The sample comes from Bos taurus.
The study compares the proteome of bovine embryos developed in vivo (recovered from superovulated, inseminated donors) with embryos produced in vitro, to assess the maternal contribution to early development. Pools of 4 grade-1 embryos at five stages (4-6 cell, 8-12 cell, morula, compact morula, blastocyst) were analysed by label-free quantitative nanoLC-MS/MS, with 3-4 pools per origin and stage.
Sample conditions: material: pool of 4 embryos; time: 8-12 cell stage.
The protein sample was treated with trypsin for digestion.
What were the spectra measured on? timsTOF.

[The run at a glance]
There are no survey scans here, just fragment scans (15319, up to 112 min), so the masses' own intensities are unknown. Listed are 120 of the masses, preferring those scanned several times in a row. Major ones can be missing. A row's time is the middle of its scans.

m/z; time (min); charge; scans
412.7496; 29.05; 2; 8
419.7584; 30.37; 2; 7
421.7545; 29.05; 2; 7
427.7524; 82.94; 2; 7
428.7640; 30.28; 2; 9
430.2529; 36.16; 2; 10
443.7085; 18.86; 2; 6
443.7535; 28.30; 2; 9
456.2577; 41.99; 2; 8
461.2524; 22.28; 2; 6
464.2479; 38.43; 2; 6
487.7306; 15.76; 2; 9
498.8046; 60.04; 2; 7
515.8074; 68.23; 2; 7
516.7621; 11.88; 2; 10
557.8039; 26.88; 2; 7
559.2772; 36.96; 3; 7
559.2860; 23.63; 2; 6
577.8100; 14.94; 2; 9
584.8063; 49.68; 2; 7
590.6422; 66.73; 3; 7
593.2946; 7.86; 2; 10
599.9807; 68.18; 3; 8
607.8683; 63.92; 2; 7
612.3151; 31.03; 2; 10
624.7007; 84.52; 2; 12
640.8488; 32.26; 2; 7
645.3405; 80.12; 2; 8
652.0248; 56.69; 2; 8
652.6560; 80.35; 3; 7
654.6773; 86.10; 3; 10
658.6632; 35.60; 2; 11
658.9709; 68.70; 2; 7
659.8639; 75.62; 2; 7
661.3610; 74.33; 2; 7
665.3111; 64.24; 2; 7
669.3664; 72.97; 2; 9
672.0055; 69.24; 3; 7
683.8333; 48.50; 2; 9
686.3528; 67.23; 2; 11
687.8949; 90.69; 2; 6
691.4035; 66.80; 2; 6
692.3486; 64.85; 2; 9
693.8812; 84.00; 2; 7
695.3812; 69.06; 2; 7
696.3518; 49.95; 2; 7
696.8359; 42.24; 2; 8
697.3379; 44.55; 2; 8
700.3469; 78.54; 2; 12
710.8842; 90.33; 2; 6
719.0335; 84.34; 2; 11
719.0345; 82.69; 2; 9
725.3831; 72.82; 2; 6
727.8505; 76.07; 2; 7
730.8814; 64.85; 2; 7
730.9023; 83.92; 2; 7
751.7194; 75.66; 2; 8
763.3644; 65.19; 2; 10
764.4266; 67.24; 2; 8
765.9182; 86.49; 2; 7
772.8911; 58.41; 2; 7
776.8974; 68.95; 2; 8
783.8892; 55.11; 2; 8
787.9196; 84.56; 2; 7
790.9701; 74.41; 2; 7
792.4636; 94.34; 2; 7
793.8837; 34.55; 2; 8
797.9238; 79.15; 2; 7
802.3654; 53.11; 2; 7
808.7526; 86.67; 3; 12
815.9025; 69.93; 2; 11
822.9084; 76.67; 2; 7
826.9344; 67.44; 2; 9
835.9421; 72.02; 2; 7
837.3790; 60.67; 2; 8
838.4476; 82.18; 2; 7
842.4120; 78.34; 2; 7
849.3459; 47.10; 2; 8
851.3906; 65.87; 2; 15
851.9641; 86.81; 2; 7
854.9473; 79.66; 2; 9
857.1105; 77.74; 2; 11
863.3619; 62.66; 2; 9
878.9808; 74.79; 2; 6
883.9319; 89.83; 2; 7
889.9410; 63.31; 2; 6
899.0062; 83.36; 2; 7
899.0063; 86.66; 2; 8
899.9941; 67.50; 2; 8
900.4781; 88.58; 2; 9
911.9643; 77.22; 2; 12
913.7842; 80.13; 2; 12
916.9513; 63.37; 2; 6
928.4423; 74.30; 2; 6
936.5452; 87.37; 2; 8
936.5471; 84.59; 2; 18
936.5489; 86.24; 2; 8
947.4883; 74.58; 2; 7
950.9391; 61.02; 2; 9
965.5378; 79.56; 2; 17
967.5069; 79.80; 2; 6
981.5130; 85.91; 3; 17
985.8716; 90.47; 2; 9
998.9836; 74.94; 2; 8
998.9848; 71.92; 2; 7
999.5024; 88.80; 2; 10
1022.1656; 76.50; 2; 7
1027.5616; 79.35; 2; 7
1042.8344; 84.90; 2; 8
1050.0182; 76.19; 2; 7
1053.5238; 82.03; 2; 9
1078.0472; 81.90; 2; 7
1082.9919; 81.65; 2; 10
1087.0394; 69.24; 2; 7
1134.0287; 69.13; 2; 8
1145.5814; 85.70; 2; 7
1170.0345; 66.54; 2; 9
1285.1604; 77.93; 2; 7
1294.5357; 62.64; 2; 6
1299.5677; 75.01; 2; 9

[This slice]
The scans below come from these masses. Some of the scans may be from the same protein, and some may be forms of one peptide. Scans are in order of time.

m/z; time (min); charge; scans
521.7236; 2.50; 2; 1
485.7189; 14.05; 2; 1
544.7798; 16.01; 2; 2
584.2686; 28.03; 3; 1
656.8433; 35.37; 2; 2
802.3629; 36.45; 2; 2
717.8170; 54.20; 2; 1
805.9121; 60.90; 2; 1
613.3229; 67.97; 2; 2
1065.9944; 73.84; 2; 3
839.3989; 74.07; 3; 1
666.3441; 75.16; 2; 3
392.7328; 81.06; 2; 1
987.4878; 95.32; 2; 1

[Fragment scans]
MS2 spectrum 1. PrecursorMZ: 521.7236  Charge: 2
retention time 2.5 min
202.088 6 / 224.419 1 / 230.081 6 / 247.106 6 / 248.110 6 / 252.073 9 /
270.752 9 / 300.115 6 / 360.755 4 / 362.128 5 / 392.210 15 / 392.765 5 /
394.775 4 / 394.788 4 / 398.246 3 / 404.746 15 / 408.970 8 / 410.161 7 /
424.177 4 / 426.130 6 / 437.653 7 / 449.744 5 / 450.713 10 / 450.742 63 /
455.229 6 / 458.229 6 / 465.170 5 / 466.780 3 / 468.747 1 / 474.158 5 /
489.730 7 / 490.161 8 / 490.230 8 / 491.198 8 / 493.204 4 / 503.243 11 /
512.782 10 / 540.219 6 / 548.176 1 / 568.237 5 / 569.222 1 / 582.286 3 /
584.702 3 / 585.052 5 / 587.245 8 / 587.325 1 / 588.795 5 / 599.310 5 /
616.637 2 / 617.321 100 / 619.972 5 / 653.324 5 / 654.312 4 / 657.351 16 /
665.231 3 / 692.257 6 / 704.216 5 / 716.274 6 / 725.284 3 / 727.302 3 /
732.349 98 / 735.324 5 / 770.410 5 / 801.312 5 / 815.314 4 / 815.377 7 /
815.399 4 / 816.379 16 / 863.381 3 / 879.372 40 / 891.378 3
Peak assignments:
b2-CH4SO: 247.106
y4: 392.210
b3: 426.130
precursor-CH4SO++: 489.730
precursor-CH4SO++ isotope: 490.230
y5-NH3: 503.243
b5-CH4SO: 587.245
y6-H2O: 599.310
y6: 617.321
y7: 732.349
y8: 879.372
Peptide candidates:
* YM(+15.99)DPQSASK (99%)
Protein: IQ motif containing GTPase activating protein 2 (IQGAP2, A0AAA9TH36)

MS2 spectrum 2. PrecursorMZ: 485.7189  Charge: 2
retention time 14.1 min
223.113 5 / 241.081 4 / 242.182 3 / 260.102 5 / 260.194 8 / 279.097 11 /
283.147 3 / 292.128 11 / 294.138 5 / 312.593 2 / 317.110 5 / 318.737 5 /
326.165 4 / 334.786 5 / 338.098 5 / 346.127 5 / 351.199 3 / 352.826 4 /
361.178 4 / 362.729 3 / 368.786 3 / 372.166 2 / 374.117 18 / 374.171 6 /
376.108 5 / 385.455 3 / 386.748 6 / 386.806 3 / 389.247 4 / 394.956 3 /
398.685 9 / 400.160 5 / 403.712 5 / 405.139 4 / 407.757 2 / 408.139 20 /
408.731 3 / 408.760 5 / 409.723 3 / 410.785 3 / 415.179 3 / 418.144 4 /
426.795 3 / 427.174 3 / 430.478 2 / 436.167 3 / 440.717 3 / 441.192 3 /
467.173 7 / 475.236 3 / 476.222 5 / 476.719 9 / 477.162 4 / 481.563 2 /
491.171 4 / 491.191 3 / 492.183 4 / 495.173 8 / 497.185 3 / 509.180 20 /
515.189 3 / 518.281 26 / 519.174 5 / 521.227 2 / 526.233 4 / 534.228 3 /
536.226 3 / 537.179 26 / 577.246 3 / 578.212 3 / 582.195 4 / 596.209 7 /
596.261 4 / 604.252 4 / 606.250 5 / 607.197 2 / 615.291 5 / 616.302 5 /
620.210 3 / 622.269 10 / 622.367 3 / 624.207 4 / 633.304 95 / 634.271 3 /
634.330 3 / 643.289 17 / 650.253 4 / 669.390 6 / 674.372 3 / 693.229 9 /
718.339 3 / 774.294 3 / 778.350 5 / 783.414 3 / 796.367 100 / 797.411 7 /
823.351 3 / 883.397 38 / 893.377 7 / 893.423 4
Peak assignments:
y2: 260.194
int YD: 279.097
int DEE: 374.117
y6++: 398.685
int YDE: 408.139
precursor-H2O++: 476.719
y4: 518.281
int YDEE: 537.179
b5: 582.195
y5-H2O: 615.291
y5: 633.304
b6-H2O: 693.229
y6-H2O: 778.350
y6: 796.367
y7: 883.397
Peptide candidates:
* SSYDEEIK (99%)
Protein: NACHT, LRR and PYD domains-containing protein 9 (NLRP9, Q288C4)

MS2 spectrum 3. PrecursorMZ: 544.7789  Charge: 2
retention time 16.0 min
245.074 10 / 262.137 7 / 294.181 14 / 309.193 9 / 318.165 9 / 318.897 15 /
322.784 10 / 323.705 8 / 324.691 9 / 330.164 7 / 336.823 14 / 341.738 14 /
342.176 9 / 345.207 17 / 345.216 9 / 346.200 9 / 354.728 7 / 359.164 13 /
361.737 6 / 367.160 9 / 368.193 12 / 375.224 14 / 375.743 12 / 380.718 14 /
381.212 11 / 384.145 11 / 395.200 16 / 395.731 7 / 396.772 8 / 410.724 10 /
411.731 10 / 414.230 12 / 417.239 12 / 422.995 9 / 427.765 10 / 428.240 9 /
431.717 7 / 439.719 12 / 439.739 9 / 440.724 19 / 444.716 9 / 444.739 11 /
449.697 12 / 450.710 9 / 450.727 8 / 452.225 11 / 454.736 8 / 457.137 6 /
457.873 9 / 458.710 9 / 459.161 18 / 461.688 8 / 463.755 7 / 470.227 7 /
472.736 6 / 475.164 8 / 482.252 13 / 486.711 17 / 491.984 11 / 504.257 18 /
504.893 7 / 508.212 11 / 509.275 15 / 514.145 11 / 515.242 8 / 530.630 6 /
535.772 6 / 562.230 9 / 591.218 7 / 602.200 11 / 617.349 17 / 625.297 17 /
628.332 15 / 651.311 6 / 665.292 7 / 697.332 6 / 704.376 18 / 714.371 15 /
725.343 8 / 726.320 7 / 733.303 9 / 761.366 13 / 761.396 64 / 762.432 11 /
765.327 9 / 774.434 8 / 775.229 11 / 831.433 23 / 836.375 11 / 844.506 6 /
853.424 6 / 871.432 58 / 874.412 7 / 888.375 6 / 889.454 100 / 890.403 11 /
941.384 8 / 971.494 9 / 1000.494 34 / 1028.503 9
Peak assignments:
y2: 262.137
int SLE: 330.164
y3: 375.224
y7++: 381.212
y4: 504.257
precursor-H2O++: 535.772
y5: 617.349
y6: 704.376
y7: 761.396
y8-H2O: 871.432
y8: 889.454
y9-NH3: 1000.494
Peptide candidates:
* AQQGSLEIDK (99%)
Protein: Phosphatidate cytidylyltransferase, mitochondrial (TAMM41, Q32L81)

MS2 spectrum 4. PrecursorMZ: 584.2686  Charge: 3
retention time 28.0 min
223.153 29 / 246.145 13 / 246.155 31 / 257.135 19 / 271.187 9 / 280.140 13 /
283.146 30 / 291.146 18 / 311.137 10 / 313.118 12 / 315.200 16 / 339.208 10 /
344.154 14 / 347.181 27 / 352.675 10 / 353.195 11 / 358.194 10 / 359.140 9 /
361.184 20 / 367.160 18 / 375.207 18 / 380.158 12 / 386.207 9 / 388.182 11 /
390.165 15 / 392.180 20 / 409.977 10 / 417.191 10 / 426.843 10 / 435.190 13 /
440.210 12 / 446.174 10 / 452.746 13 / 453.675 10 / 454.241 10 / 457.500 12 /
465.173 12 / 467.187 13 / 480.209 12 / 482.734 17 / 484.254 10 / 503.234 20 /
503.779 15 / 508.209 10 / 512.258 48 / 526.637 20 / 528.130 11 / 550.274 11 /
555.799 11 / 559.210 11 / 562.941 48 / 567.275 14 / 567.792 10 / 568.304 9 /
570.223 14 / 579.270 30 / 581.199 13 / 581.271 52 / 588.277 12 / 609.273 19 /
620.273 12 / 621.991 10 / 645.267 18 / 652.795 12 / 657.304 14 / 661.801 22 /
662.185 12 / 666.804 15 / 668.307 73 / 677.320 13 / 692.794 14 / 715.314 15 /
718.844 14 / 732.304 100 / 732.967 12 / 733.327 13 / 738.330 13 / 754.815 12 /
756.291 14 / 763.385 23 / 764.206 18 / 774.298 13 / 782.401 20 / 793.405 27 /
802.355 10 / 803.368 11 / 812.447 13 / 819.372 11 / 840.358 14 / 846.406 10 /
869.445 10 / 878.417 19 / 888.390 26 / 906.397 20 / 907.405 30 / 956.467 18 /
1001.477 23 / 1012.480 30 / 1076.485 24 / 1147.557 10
Peak assignments:
a2: 223.153
y2: 246.155
y3-NH3: 344.154
b3-H2O: 347.181
y3: 361.184
y4: 508.209
b4: 512.258
y5-CH4SO: 581.271
y11++: 620.273
y5: 645.267
b5-H2O: 657.304
y6-CH4SO: 668.307
b6-NH3: 715.314
y6: 732.304
b7-NH3: 802.355
b7: 819.372
b8-H2O: 888.390
b8: 906.397
b9-H2O: 1001.477
y10-CH4SO: 1012.480
y10: 1076.485
Peptide candidates:
* HLNFYGSSLSHM(+15.99)DAR (99%)
Protein: NACHT, LRR and PYD domains-containing protein 9 (NLRP9, Q288C4)

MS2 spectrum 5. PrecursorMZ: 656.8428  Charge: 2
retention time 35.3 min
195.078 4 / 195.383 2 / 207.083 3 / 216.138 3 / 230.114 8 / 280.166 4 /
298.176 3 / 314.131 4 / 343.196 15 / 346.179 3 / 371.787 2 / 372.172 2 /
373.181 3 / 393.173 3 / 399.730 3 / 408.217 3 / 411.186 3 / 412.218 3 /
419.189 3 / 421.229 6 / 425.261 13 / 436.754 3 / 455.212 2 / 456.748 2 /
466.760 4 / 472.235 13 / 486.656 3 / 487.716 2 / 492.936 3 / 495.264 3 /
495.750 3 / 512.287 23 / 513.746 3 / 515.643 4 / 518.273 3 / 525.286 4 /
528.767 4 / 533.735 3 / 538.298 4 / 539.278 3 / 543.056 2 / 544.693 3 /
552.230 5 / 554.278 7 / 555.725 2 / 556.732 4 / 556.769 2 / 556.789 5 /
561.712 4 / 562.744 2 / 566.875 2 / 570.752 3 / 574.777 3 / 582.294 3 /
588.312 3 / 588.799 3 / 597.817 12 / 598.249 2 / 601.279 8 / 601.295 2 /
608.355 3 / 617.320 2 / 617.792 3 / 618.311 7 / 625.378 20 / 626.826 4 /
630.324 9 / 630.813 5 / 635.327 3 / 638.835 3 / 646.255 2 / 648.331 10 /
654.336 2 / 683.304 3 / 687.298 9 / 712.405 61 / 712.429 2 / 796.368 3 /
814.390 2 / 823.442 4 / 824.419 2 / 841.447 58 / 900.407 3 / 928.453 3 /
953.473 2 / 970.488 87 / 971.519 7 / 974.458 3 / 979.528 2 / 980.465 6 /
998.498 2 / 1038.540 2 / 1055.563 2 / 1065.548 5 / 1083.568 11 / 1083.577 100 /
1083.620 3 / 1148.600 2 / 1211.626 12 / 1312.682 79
Peak assignments:
b2: 230.114
b3: 343.196
int LEE: 372.172
y7-H2O++: 412.218
y7++: 421.229
y3: 425.261
b4-NH3: 455.212
b4: 472.235
y4-NH3: 495.264
y4: 512.287
y10-NH3++: 597.817
b5: 601.279
y5-NH3: 608.355
y5: 625.378
precursor-NH3++: 648.331
y6: 712.405
y7-H2O: 823.442
y7-NH3: 824.419
y7: 841.447
y8-NH3: 953.473
y8: 970.488
y9-H2O: 1065.548
y9: 1083.577
y10: 1211.626
precursor: 1312.682
Peptide candidates:
* TQLEESISHLR (99%)
Protein: MICOS complex subunit MIC26 (APOO, Q148H0)

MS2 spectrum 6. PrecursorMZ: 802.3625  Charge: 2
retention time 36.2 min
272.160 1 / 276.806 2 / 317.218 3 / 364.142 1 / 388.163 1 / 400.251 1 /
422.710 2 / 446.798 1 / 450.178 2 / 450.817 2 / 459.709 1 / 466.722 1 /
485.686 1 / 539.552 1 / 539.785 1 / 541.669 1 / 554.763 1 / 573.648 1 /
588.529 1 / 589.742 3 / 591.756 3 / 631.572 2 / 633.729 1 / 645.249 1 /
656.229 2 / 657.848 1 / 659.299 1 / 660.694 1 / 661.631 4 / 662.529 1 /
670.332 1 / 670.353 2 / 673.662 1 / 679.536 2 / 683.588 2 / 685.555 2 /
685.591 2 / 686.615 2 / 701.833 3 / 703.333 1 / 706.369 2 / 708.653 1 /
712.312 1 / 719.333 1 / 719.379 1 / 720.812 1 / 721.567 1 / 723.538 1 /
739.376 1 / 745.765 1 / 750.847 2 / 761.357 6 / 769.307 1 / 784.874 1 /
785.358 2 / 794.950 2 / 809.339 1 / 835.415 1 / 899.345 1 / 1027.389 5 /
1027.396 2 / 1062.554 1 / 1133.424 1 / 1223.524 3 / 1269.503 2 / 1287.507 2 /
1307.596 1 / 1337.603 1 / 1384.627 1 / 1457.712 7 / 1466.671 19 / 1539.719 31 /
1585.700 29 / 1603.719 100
Peak assignments:
y3: 317.218
b3-H2O: 364.142
y4-CH4SO: 400.251
b5: 656.229
y6: 706.369
b12-NH3++: 720.812
b6: 769.307
y7: 835.415
b8: 1027.396
y9: 1062.554
b10-CH4SO: 1223.524
b10-H2O: 1269.503
b10: 1287.507
y12: 1466.671
precursor: 1603.719
Peptide candidates:
* HPM(+15.99)C(+57.02)NIEELM(+15.99)LGK (90%)
Protein: NACHT, LRR and PYD domains-containing protein 9 (NLRP9, Q288C4)

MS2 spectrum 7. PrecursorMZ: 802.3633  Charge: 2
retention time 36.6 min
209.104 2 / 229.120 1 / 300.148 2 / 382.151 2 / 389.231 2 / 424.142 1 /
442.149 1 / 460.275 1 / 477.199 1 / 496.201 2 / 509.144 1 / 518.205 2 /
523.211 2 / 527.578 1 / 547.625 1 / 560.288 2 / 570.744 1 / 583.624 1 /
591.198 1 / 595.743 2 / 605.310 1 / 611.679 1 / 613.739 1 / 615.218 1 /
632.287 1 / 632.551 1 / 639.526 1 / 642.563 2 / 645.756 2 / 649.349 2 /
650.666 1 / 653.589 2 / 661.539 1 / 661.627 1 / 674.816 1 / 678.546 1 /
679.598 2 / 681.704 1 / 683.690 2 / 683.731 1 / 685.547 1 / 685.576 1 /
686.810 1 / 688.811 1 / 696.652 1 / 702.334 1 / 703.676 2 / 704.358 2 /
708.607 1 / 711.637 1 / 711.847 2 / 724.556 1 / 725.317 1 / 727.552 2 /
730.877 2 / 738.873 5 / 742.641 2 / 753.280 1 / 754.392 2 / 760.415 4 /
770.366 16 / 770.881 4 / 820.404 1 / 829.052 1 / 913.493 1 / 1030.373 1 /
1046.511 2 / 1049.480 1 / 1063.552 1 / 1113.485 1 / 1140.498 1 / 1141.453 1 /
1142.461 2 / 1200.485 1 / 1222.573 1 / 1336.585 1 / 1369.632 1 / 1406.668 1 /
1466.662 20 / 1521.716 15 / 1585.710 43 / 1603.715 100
Peak assignments:
b3: 382.151
b9++: 570.744
y12-NH3++: 725.317
precursor-CH4SO++: 770.366
b9: 1140.498
y10: 1222.573
y11: 1369.632
y12: 1466.662
precursor: 1603.715
Peptide candidates:
* HPM(+15.99)C(+57.02)NIEELM(+15.99)LGK (90%)
Protein: NACHT, LRR and PYD domains-containing protein 9 (NLRP9, Q288C4)

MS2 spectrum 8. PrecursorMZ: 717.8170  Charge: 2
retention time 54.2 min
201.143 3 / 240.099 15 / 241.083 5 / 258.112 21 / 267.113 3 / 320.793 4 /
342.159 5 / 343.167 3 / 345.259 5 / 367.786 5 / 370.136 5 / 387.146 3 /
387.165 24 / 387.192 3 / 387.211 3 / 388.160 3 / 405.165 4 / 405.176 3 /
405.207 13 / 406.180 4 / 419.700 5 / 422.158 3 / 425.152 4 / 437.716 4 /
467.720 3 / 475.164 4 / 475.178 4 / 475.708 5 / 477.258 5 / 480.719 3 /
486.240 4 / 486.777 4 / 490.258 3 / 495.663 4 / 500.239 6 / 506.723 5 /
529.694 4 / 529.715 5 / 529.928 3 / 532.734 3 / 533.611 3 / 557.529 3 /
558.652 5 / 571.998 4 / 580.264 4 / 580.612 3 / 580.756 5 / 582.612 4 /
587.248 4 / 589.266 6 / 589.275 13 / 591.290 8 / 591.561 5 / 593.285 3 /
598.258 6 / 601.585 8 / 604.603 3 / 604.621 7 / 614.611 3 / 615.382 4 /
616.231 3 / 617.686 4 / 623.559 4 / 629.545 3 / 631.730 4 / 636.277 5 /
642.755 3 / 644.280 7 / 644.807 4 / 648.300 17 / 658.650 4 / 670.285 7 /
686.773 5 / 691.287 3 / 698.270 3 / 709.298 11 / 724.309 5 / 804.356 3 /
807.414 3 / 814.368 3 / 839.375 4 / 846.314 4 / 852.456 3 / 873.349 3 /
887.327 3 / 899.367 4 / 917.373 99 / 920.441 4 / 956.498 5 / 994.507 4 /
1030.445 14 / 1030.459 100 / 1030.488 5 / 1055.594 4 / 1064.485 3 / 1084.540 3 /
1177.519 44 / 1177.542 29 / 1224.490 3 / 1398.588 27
Peak assignments:
b2-H2O: 240.099
b2-NH3: 241.083
b2: 258.112
b3-H2O: 387.165
y3-H2O: 387.192
b3: 405.176
y3: 405.207
y9-H2O++: 506.723
y10-H2O++: 580.264
y10-NH3++: 580.756
y10++: 589.266
y4: 591.290
b5-NH3: 598.258
y11-H2O++: 644.280
y5: 648.300
precursor-NH3++: 709.298
y8-H2O: 899.367
y8: 917.373
b9: 1030.445
y9: 1030.459
y10: 1177.519
Peptide candidates:
* EQFLD(-18.01)GDGWTER (50%)
* EQFLDGD(-18.01)GWTER (35%)
The doubt is over which residue is modified.
Protein: Calreticulin (CALR, P52193)

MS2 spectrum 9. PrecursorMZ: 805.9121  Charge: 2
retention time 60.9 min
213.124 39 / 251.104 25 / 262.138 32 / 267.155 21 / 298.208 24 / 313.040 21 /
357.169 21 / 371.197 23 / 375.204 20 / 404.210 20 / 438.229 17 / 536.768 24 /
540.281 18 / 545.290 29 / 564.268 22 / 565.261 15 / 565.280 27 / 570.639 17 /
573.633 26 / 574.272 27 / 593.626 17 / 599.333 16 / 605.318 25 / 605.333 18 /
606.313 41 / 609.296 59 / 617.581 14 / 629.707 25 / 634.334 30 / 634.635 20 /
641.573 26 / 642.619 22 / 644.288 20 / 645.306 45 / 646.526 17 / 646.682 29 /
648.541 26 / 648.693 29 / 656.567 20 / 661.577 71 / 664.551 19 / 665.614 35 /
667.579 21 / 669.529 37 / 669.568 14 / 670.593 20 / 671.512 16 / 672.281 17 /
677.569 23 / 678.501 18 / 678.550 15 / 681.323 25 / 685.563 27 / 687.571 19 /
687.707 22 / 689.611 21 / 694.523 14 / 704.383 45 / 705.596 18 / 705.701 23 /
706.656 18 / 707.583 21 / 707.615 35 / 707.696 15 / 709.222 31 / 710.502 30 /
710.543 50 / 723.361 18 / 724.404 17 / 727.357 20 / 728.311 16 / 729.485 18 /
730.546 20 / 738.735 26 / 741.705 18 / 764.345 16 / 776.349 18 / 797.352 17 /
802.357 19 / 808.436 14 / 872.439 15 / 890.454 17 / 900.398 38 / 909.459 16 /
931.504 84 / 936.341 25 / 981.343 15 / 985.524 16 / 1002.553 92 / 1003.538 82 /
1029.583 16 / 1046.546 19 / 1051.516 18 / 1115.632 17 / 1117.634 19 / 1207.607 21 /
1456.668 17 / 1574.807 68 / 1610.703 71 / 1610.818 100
Peak assignments:
b2: 251.104
y2: 262.138
y5: 605.318
b6: 609.296
y6: 704.383
y9: 931.504
y10-NH3: 985.524
y10: 1002.553
y11: 1115.632
Peptide candidates:
* YSGSTIAAGVVTEIKD (90%)
Protein: HBS1-like protein (HBS1L, Q2KHZ2)

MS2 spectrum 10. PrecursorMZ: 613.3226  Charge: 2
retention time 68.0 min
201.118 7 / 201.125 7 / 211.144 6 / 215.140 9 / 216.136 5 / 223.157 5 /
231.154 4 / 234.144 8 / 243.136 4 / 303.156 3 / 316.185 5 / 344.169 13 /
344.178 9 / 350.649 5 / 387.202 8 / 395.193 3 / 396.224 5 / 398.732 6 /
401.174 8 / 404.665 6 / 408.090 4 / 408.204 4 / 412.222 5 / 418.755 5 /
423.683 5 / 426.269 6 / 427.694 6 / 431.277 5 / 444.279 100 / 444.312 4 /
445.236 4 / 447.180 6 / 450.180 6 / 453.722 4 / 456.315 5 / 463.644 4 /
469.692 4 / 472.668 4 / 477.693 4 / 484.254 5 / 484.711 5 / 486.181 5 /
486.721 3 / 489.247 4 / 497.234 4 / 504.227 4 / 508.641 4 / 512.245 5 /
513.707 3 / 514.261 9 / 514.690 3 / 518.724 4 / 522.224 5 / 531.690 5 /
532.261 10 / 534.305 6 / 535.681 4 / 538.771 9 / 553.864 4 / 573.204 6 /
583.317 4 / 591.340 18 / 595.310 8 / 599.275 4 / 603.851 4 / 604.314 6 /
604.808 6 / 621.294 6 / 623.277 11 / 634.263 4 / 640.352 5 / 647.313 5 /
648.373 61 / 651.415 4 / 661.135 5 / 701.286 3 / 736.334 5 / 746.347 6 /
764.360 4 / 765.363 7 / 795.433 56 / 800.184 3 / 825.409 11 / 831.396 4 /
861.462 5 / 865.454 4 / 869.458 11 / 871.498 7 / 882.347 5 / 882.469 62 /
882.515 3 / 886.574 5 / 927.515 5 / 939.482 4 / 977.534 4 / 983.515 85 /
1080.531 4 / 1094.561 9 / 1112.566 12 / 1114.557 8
Peak assignments:
int PL: 211.144
a2: 215.140
y2-H2O: 216.136
y2: 234.144
b2: 243.136
a3: 316.185
b3: 344.178
y4-H2O: 426.269
y4: 444.279
y5: 591.340
precursor-H2O++: 604.314
precursor-NH3++: 604.808
y6: 648.373
b7-H2O: 764.360
y7: 795.433
y8-NH3: 865.454
y8: 882.469
y9: 983.515
y10-H2O: 1094.561
y10: 1112.566
Peptide candidates:
* LETSFGFPLSK (99%)
Protein: NACHT, LRR and PYD domains-containing protein 9 (NLRP9, Q288C4)

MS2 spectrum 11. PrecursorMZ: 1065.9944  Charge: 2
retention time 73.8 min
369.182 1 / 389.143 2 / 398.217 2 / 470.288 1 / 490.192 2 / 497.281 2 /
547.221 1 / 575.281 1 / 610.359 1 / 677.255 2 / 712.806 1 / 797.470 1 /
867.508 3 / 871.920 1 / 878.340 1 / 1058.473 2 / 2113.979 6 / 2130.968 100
Peak assignments:
b3: 389.143
y3: 398.217
b4: 490.192
y4: 497.281
b5: 547.221
y5: 610.359
y8: 867.508
y16++: 871.920
precursor: 2130.968
Peptide candidates:
* C(+57.02)DITGEAC(+57.02)EDIASVLVHNK (90%)
Protein: NACHT, LRR and PYD domains-containing protein 9 (NLRP9, Q288C4)

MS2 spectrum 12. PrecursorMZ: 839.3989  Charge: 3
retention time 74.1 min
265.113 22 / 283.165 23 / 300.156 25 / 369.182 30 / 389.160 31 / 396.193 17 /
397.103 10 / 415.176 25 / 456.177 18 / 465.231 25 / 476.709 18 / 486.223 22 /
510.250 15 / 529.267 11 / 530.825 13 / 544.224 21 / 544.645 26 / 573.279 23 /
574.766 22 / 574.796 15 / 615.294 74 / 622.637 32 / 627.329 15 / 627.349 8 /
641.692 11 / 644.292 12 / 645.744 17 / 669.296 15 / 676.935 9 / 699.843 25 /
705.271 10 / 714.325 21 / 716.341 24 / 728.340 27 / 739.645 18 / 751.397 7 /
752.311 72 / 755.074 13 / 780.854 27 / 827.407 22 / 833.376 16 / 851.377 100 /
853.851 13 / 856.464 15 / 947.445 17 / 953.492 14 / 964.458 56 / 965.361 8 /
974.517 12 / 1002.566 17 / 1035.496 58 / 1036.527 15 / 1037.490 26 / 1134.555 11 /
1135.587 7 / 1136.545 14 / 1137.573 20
Peak assignments: nothing assigned
Peptide candidates: unassigned
Seems to contain ions of: DLADEVALVDVM(+15.99)EDK/2 at m/z 839.39, with b3 300.156, b5 544.224, y6 752.311, y7 851.377, y9 1035.496

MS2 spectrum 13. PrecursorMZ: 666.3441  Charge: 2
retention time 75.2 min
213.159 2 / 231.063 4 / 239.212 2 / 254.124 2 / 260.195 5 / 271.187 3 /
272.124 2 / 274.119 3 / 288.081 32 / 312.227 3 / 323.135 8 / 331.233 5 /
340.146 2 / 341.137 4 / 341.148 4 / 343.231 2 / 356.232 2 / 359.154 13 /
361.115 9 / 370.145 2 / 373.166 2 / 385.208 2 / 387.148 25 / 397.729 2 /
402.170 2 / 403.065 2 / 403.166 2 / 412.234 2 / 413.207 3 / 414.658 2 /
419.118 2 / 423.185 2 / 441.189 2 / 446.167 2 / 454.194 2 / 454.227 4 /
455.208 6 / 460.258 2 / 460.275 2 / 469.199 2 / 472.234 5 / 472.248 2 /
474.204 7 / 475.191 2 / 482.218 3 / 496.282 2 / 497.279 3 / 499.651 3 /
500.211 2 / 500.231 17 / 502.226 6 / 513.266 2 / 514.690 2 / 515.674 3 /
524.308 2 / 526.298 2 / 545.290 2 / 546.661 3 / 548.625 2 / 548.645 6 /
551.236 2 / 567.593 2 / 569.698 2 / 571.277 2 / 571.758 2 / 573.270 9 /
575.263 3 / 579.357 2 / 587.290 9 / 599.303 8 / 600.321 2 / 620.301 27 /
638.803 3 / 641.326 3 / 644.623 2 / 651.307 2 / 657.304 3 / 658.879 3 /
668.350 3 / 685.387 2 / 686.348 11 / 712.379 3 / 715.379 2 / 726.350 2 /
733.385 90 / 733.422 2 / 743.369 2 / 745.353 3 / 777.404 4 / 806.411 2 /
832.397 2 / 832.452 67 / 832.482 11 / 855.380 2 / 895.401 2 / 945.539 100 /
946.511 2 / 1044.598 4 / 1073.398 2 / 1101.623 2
Peak assignments:
int VL: 213.159
b2: 231.063
y2: 260.195
int DGV: 272.124
int LC(+57.02): 274.119
b3: 288.081
int VLV: 312.227
y3: 331.233
a4: 359.154
int C(+57.02)EA: 361.115
int DGVL: 385.208
b4: 387.148
y4: 460.275
a5: 472.234
b5-H2O: 482.218
b5: 500.231
int VLC(+57.02)E: 502.226
b6: 599.303
y11-NH3++: 600.321
y5: 620.301
b7: 712.379
y6-H2O: 715.379
y6: 733.385
y7: 832.452
y8: 945.539
y9: 1044.598
y10: 1101.623
Peptide candidates:
* DDGVLVLC(+57.02)EALK (99%)
Protein: NACHT, LRR and PYD domains-containing protein 9 (NLRP9, Q288C4)

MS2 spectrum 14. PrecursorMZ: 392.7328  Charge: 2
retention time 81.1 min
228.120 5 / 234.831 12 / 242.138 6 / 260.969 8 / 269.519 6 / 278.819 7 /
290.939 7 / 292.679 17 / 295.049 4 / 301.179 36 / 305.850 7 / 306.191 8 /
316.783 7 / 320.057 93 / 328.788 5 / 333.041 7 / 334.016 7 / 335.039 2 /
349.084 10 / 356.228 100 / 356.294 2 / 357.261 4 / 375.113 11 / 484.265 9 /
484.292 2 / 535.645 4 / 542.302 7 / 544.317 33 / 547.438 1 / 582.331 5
Peak assignments:
b3: 356.228
b4: 484.292
Peptide candidates:
* LNKQGPK (20%)
* INKQGPK (20%)
I/L variants: identical fragment masses.
Protein: Polypeptide N-acetylgalactosaminyltransferase (GALNT5, E1BKQ9), if the peptide is right

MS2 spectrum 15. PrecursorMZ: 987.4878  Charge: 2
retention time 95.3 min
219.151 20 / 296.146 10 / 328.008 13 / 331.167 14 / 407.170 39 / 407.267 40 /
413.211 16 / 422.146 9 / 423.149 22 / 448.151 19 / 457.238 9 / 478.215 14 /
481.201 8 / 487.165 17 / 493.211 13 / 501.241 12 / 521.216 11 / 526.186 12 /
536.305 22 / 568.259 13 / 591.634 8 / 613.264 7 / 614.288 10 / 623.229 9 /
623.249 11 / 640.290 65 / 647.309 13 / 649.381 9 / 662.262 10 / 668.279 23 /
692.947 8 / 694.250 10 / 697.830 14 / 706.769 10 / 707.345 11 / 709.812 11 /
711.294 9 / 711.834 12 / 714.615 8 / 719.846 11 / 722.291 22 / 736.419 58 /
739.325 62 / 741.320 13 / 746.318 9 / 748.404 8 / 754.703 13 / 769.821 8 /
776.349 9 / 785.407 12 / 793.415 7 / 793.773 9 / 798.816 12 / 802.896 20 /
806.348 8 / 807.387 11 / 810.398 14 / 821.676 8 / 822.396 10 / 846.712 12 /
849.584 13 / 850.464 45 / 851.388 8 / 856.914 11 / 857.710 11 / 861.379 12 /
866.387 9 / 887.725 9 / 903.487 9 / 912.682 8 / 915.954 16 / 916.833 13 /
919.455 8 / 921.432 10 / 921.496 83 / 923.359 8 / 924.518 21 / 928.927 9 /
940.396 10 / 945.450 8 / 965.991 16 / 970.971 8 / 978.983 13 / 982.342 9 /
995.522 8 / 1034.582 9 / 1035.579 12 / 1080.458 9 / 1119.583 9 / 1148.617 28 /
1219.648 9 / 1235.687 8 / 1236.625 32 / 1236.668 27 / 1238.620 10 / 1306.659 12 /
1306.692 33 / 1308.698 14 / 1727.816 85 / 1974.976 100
Peak assignments:
a2: 219.151
b3: 407.170
y3: 407.267
int NLAN: 413.211
int C(+57.02)NF: 422.146
b4: 521.216
y4: 536.305
a5: 640.290
y5: 649.381
b5: 668.279
b6-NH3: 722.291
y6: 736.419
b6: 739.325
y7: 850.464
y8-H2O: 903.487
y8: 921.496
b8-NH3: 923.359
b8: 940.396
precursor-NH3++: 978.983
y9: 1034.582
y10: 1148.617
y12: 1306.692
y15: 1727.816
Peptide candidates:
* FVC(+57.02)NFASNLANSLELFK (99%)
Protein: NACHT, LRR and PYD domains-containing protein 9 (NLRP9, Q288C4)

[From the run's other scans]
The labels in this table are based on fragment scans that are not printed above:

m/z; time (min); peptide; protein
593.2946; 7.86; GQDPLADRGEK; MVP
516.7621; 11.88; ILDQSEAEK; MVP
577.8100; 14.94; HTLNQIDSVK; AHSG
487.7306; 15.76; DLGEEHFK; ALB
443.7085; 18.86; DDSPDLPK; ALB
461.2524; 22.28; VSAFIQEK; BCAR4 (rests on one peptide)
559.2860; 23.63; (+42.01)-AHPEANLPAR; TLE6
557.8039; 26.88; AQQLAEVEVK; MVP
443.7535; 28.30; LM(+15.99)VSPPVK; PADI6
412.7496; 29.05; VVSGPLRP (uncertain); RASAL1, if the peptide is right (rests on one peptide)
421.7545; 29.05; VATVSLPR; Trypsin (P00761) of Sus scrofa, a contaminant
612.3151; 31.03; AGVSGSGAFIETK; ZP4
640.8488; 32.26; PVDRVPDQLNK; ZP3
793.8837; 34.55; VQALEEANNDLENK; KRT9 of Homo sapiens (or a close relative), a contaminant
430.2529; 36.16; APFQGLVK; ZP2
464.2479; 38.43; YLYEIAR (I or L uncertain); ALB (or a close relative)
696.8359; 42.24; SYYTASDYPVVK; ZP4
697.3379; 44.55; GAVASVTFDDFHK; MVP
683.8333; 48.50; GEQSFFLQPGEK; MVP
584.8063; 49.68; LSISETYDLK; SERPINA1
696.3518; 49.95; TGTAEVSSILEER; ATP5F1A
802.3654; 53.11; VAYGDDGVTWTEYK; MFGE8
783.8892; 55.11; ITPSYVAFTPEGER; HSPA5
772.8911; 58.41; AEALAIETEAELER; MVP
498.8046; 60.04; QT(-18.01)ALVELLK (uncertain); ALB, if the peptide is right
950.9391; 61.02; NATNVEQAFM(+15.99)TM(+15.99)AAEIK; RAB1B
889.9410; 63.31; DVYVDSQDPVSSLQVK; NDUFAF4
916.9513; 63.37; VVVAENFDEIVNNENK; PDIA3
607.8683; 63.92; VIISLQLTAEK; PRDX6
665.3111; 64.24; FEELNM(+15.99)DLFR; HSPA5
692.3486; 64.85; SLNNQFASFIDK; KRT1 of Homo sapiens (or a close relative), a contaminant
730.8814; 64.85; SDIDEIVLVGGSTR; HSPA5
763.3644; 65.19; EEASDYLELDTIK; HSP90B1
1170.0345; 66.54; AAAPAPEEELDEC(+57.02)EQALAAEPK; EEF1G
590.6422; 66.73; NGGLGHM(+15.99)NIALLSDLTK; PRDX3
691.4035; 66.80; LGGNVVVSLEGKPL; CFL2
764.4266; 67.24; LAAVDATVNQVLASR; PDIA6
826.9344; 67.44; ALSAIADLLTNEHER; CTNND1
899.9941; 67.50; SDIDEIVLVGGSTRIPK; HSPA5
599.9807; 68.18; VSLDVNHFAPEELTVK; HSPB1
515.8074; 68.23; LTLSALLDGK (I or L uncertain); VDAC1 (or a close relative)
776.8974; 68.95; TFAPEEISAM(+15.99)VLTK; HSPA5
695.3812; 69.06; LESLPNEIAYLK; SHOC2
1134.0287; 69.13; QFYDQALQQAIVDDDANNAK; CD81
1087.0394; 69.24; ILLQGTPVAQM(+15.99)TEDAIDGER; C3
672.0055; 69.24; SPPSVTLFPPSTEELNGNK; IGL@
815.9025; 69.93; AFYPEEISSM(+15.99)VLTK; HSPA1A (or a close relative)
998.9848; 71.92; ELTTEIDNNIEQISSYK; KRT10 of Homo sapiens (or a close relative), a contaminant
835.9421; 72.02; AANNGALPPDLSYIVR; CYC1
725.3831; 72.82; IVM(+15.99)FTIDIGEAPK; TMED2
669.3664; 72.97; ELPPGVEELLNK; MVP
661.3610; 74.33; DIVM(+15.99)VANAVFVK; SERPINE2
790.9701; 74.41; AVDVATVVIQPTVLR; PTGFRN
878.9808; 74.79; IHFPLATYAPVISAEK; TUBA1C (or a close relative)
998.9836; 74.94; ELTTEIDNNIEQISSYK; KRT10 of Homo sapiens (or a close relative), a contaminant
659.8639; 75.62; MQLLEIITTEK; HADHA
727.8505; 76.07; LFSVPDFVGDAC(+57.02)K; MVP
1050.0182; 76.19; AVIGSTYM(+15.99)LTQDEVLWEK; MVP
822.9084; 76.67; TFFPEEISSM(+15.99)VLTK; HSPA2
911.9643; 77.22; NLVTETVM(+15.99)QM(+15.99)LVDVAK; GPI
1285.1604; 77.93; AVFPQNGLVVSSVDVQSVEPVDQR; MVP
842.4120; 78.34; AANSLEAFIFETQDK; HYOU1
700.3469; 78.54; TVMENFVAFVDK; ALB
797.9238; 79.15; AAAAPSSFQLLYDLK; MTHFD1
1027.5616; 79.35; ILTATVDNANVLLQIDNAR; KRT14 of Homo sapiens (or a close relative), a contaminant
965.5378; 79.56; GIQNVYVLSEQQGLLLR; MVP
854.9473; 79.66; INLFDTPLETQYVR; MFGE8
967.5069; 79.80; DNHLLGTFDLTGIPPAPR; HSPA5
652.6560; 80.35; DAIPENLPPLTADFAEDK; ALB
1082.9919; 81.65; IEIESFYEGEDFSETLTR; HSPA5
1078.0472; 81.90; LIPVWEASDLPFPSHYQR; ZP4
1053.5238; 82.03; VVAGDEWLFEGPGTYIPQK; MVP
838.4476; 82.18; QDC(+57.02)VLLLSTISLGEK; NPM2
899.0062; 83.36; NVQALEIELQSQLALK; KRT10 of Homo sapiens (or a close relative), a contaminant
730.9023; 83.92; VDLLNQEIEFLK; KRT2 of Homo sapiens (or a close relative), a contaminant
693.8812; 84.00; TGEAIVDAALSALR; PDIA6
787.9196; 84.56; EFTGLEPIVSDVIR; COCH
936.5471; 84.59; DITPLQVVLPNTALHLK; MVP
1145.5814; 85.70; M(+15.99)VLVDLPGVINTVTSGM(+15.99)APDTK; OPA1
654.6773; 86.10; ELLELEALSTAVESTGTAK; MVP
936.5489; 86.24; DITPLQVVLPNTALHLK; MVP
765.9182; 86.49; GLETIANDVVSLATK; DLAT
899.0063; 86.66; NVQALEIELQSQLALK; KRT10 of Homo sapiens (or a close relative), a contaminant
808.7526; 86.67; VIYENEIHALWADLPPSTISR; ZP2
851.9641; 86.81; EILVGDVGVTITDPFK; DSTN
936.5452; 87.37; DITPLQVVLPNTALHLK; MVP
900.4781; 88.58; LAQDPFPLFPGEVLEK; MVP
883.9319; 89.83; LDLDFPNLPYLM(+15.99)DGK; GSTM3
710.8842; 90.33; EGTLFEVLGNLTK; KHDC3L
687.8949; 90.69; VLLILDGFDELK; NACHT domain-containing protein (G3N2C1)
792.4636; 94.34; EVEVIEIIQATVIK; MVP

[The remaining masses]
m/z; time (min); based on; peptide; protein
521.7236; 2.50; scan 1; YM(+15.99)DPQSASK; IQGAP2
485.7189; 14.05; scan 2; SSYDEEIK; NLRP9
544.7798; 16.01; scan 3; AQQGSLEIDK; TAMM41
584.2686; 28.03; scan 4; HLNFYGSSLSHM(+15.99)DAR; NLRP9
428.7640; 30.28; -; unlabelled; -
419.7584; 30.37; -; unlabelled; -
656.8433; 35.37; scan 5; TQLEESISHLR; APOO
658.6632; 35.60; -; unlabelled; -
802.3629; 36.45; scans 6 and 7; HPM(+15.99)C(+57.02)NIEELM(+15.99)LGK; NLRP9
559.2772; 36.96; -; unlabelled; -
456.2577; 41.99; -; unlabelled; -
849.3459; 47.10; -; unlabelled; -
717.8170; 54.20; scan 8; EQFLD(-18.01)GDGWTER (site uncertain); CALR
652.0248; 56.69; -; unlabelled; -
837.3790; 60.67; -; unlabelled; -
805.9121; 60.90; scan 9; YSGSTIAAGVVTEIKD; HBS1L
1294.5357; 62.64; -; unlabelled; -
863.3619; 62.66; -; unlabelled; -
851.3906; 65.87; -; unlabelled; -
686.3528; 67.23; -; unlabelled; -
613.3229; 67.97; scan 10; LETSFGFPLSK; NLRP9
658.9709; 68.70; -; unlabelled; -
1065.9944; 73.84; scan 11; C(+57.02)DITGEAC(+57.02)EDIASVLVHNK; NLRP9
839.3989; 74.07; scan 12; unlabelled; -
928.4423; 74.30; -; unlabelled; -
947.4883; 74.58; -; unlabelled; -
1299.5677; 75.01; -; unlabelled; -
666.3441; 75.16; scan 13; DDGVLVLC(+57.02)EALK; NLRP9
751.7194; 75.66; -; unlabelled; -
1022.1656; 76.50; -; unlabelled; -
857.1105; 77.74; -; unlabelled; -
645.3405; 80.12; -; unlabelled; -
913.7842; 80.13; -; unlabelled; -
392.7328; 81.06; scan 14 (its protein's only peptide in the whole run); LNKQGPK (only a guess); GALNT5, if the peptide is right (rests on one peptide)
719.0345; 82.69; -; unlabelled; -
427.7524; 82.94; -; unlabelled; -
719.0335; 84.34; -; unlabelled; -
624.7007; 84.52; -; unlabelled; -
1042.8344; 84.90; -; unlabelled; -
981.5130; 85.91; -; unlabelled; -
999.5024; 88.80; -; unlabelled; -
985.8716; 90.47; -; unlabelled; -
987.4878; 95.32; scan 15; FVC(+57.02)NFASNLANSLELFK; NLRP9

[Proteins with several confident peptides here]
- Scans 2, 4, 6, 7, 10, 11, 13 and 15: 7 peptides of NACHT, LRR and PYD domains-containing protein 9 (NLRP9, Q288C4). These scans cover residues 511-521, 668-684, 694-708, 716-747, 761-772 and 957-964 of its 996 residues.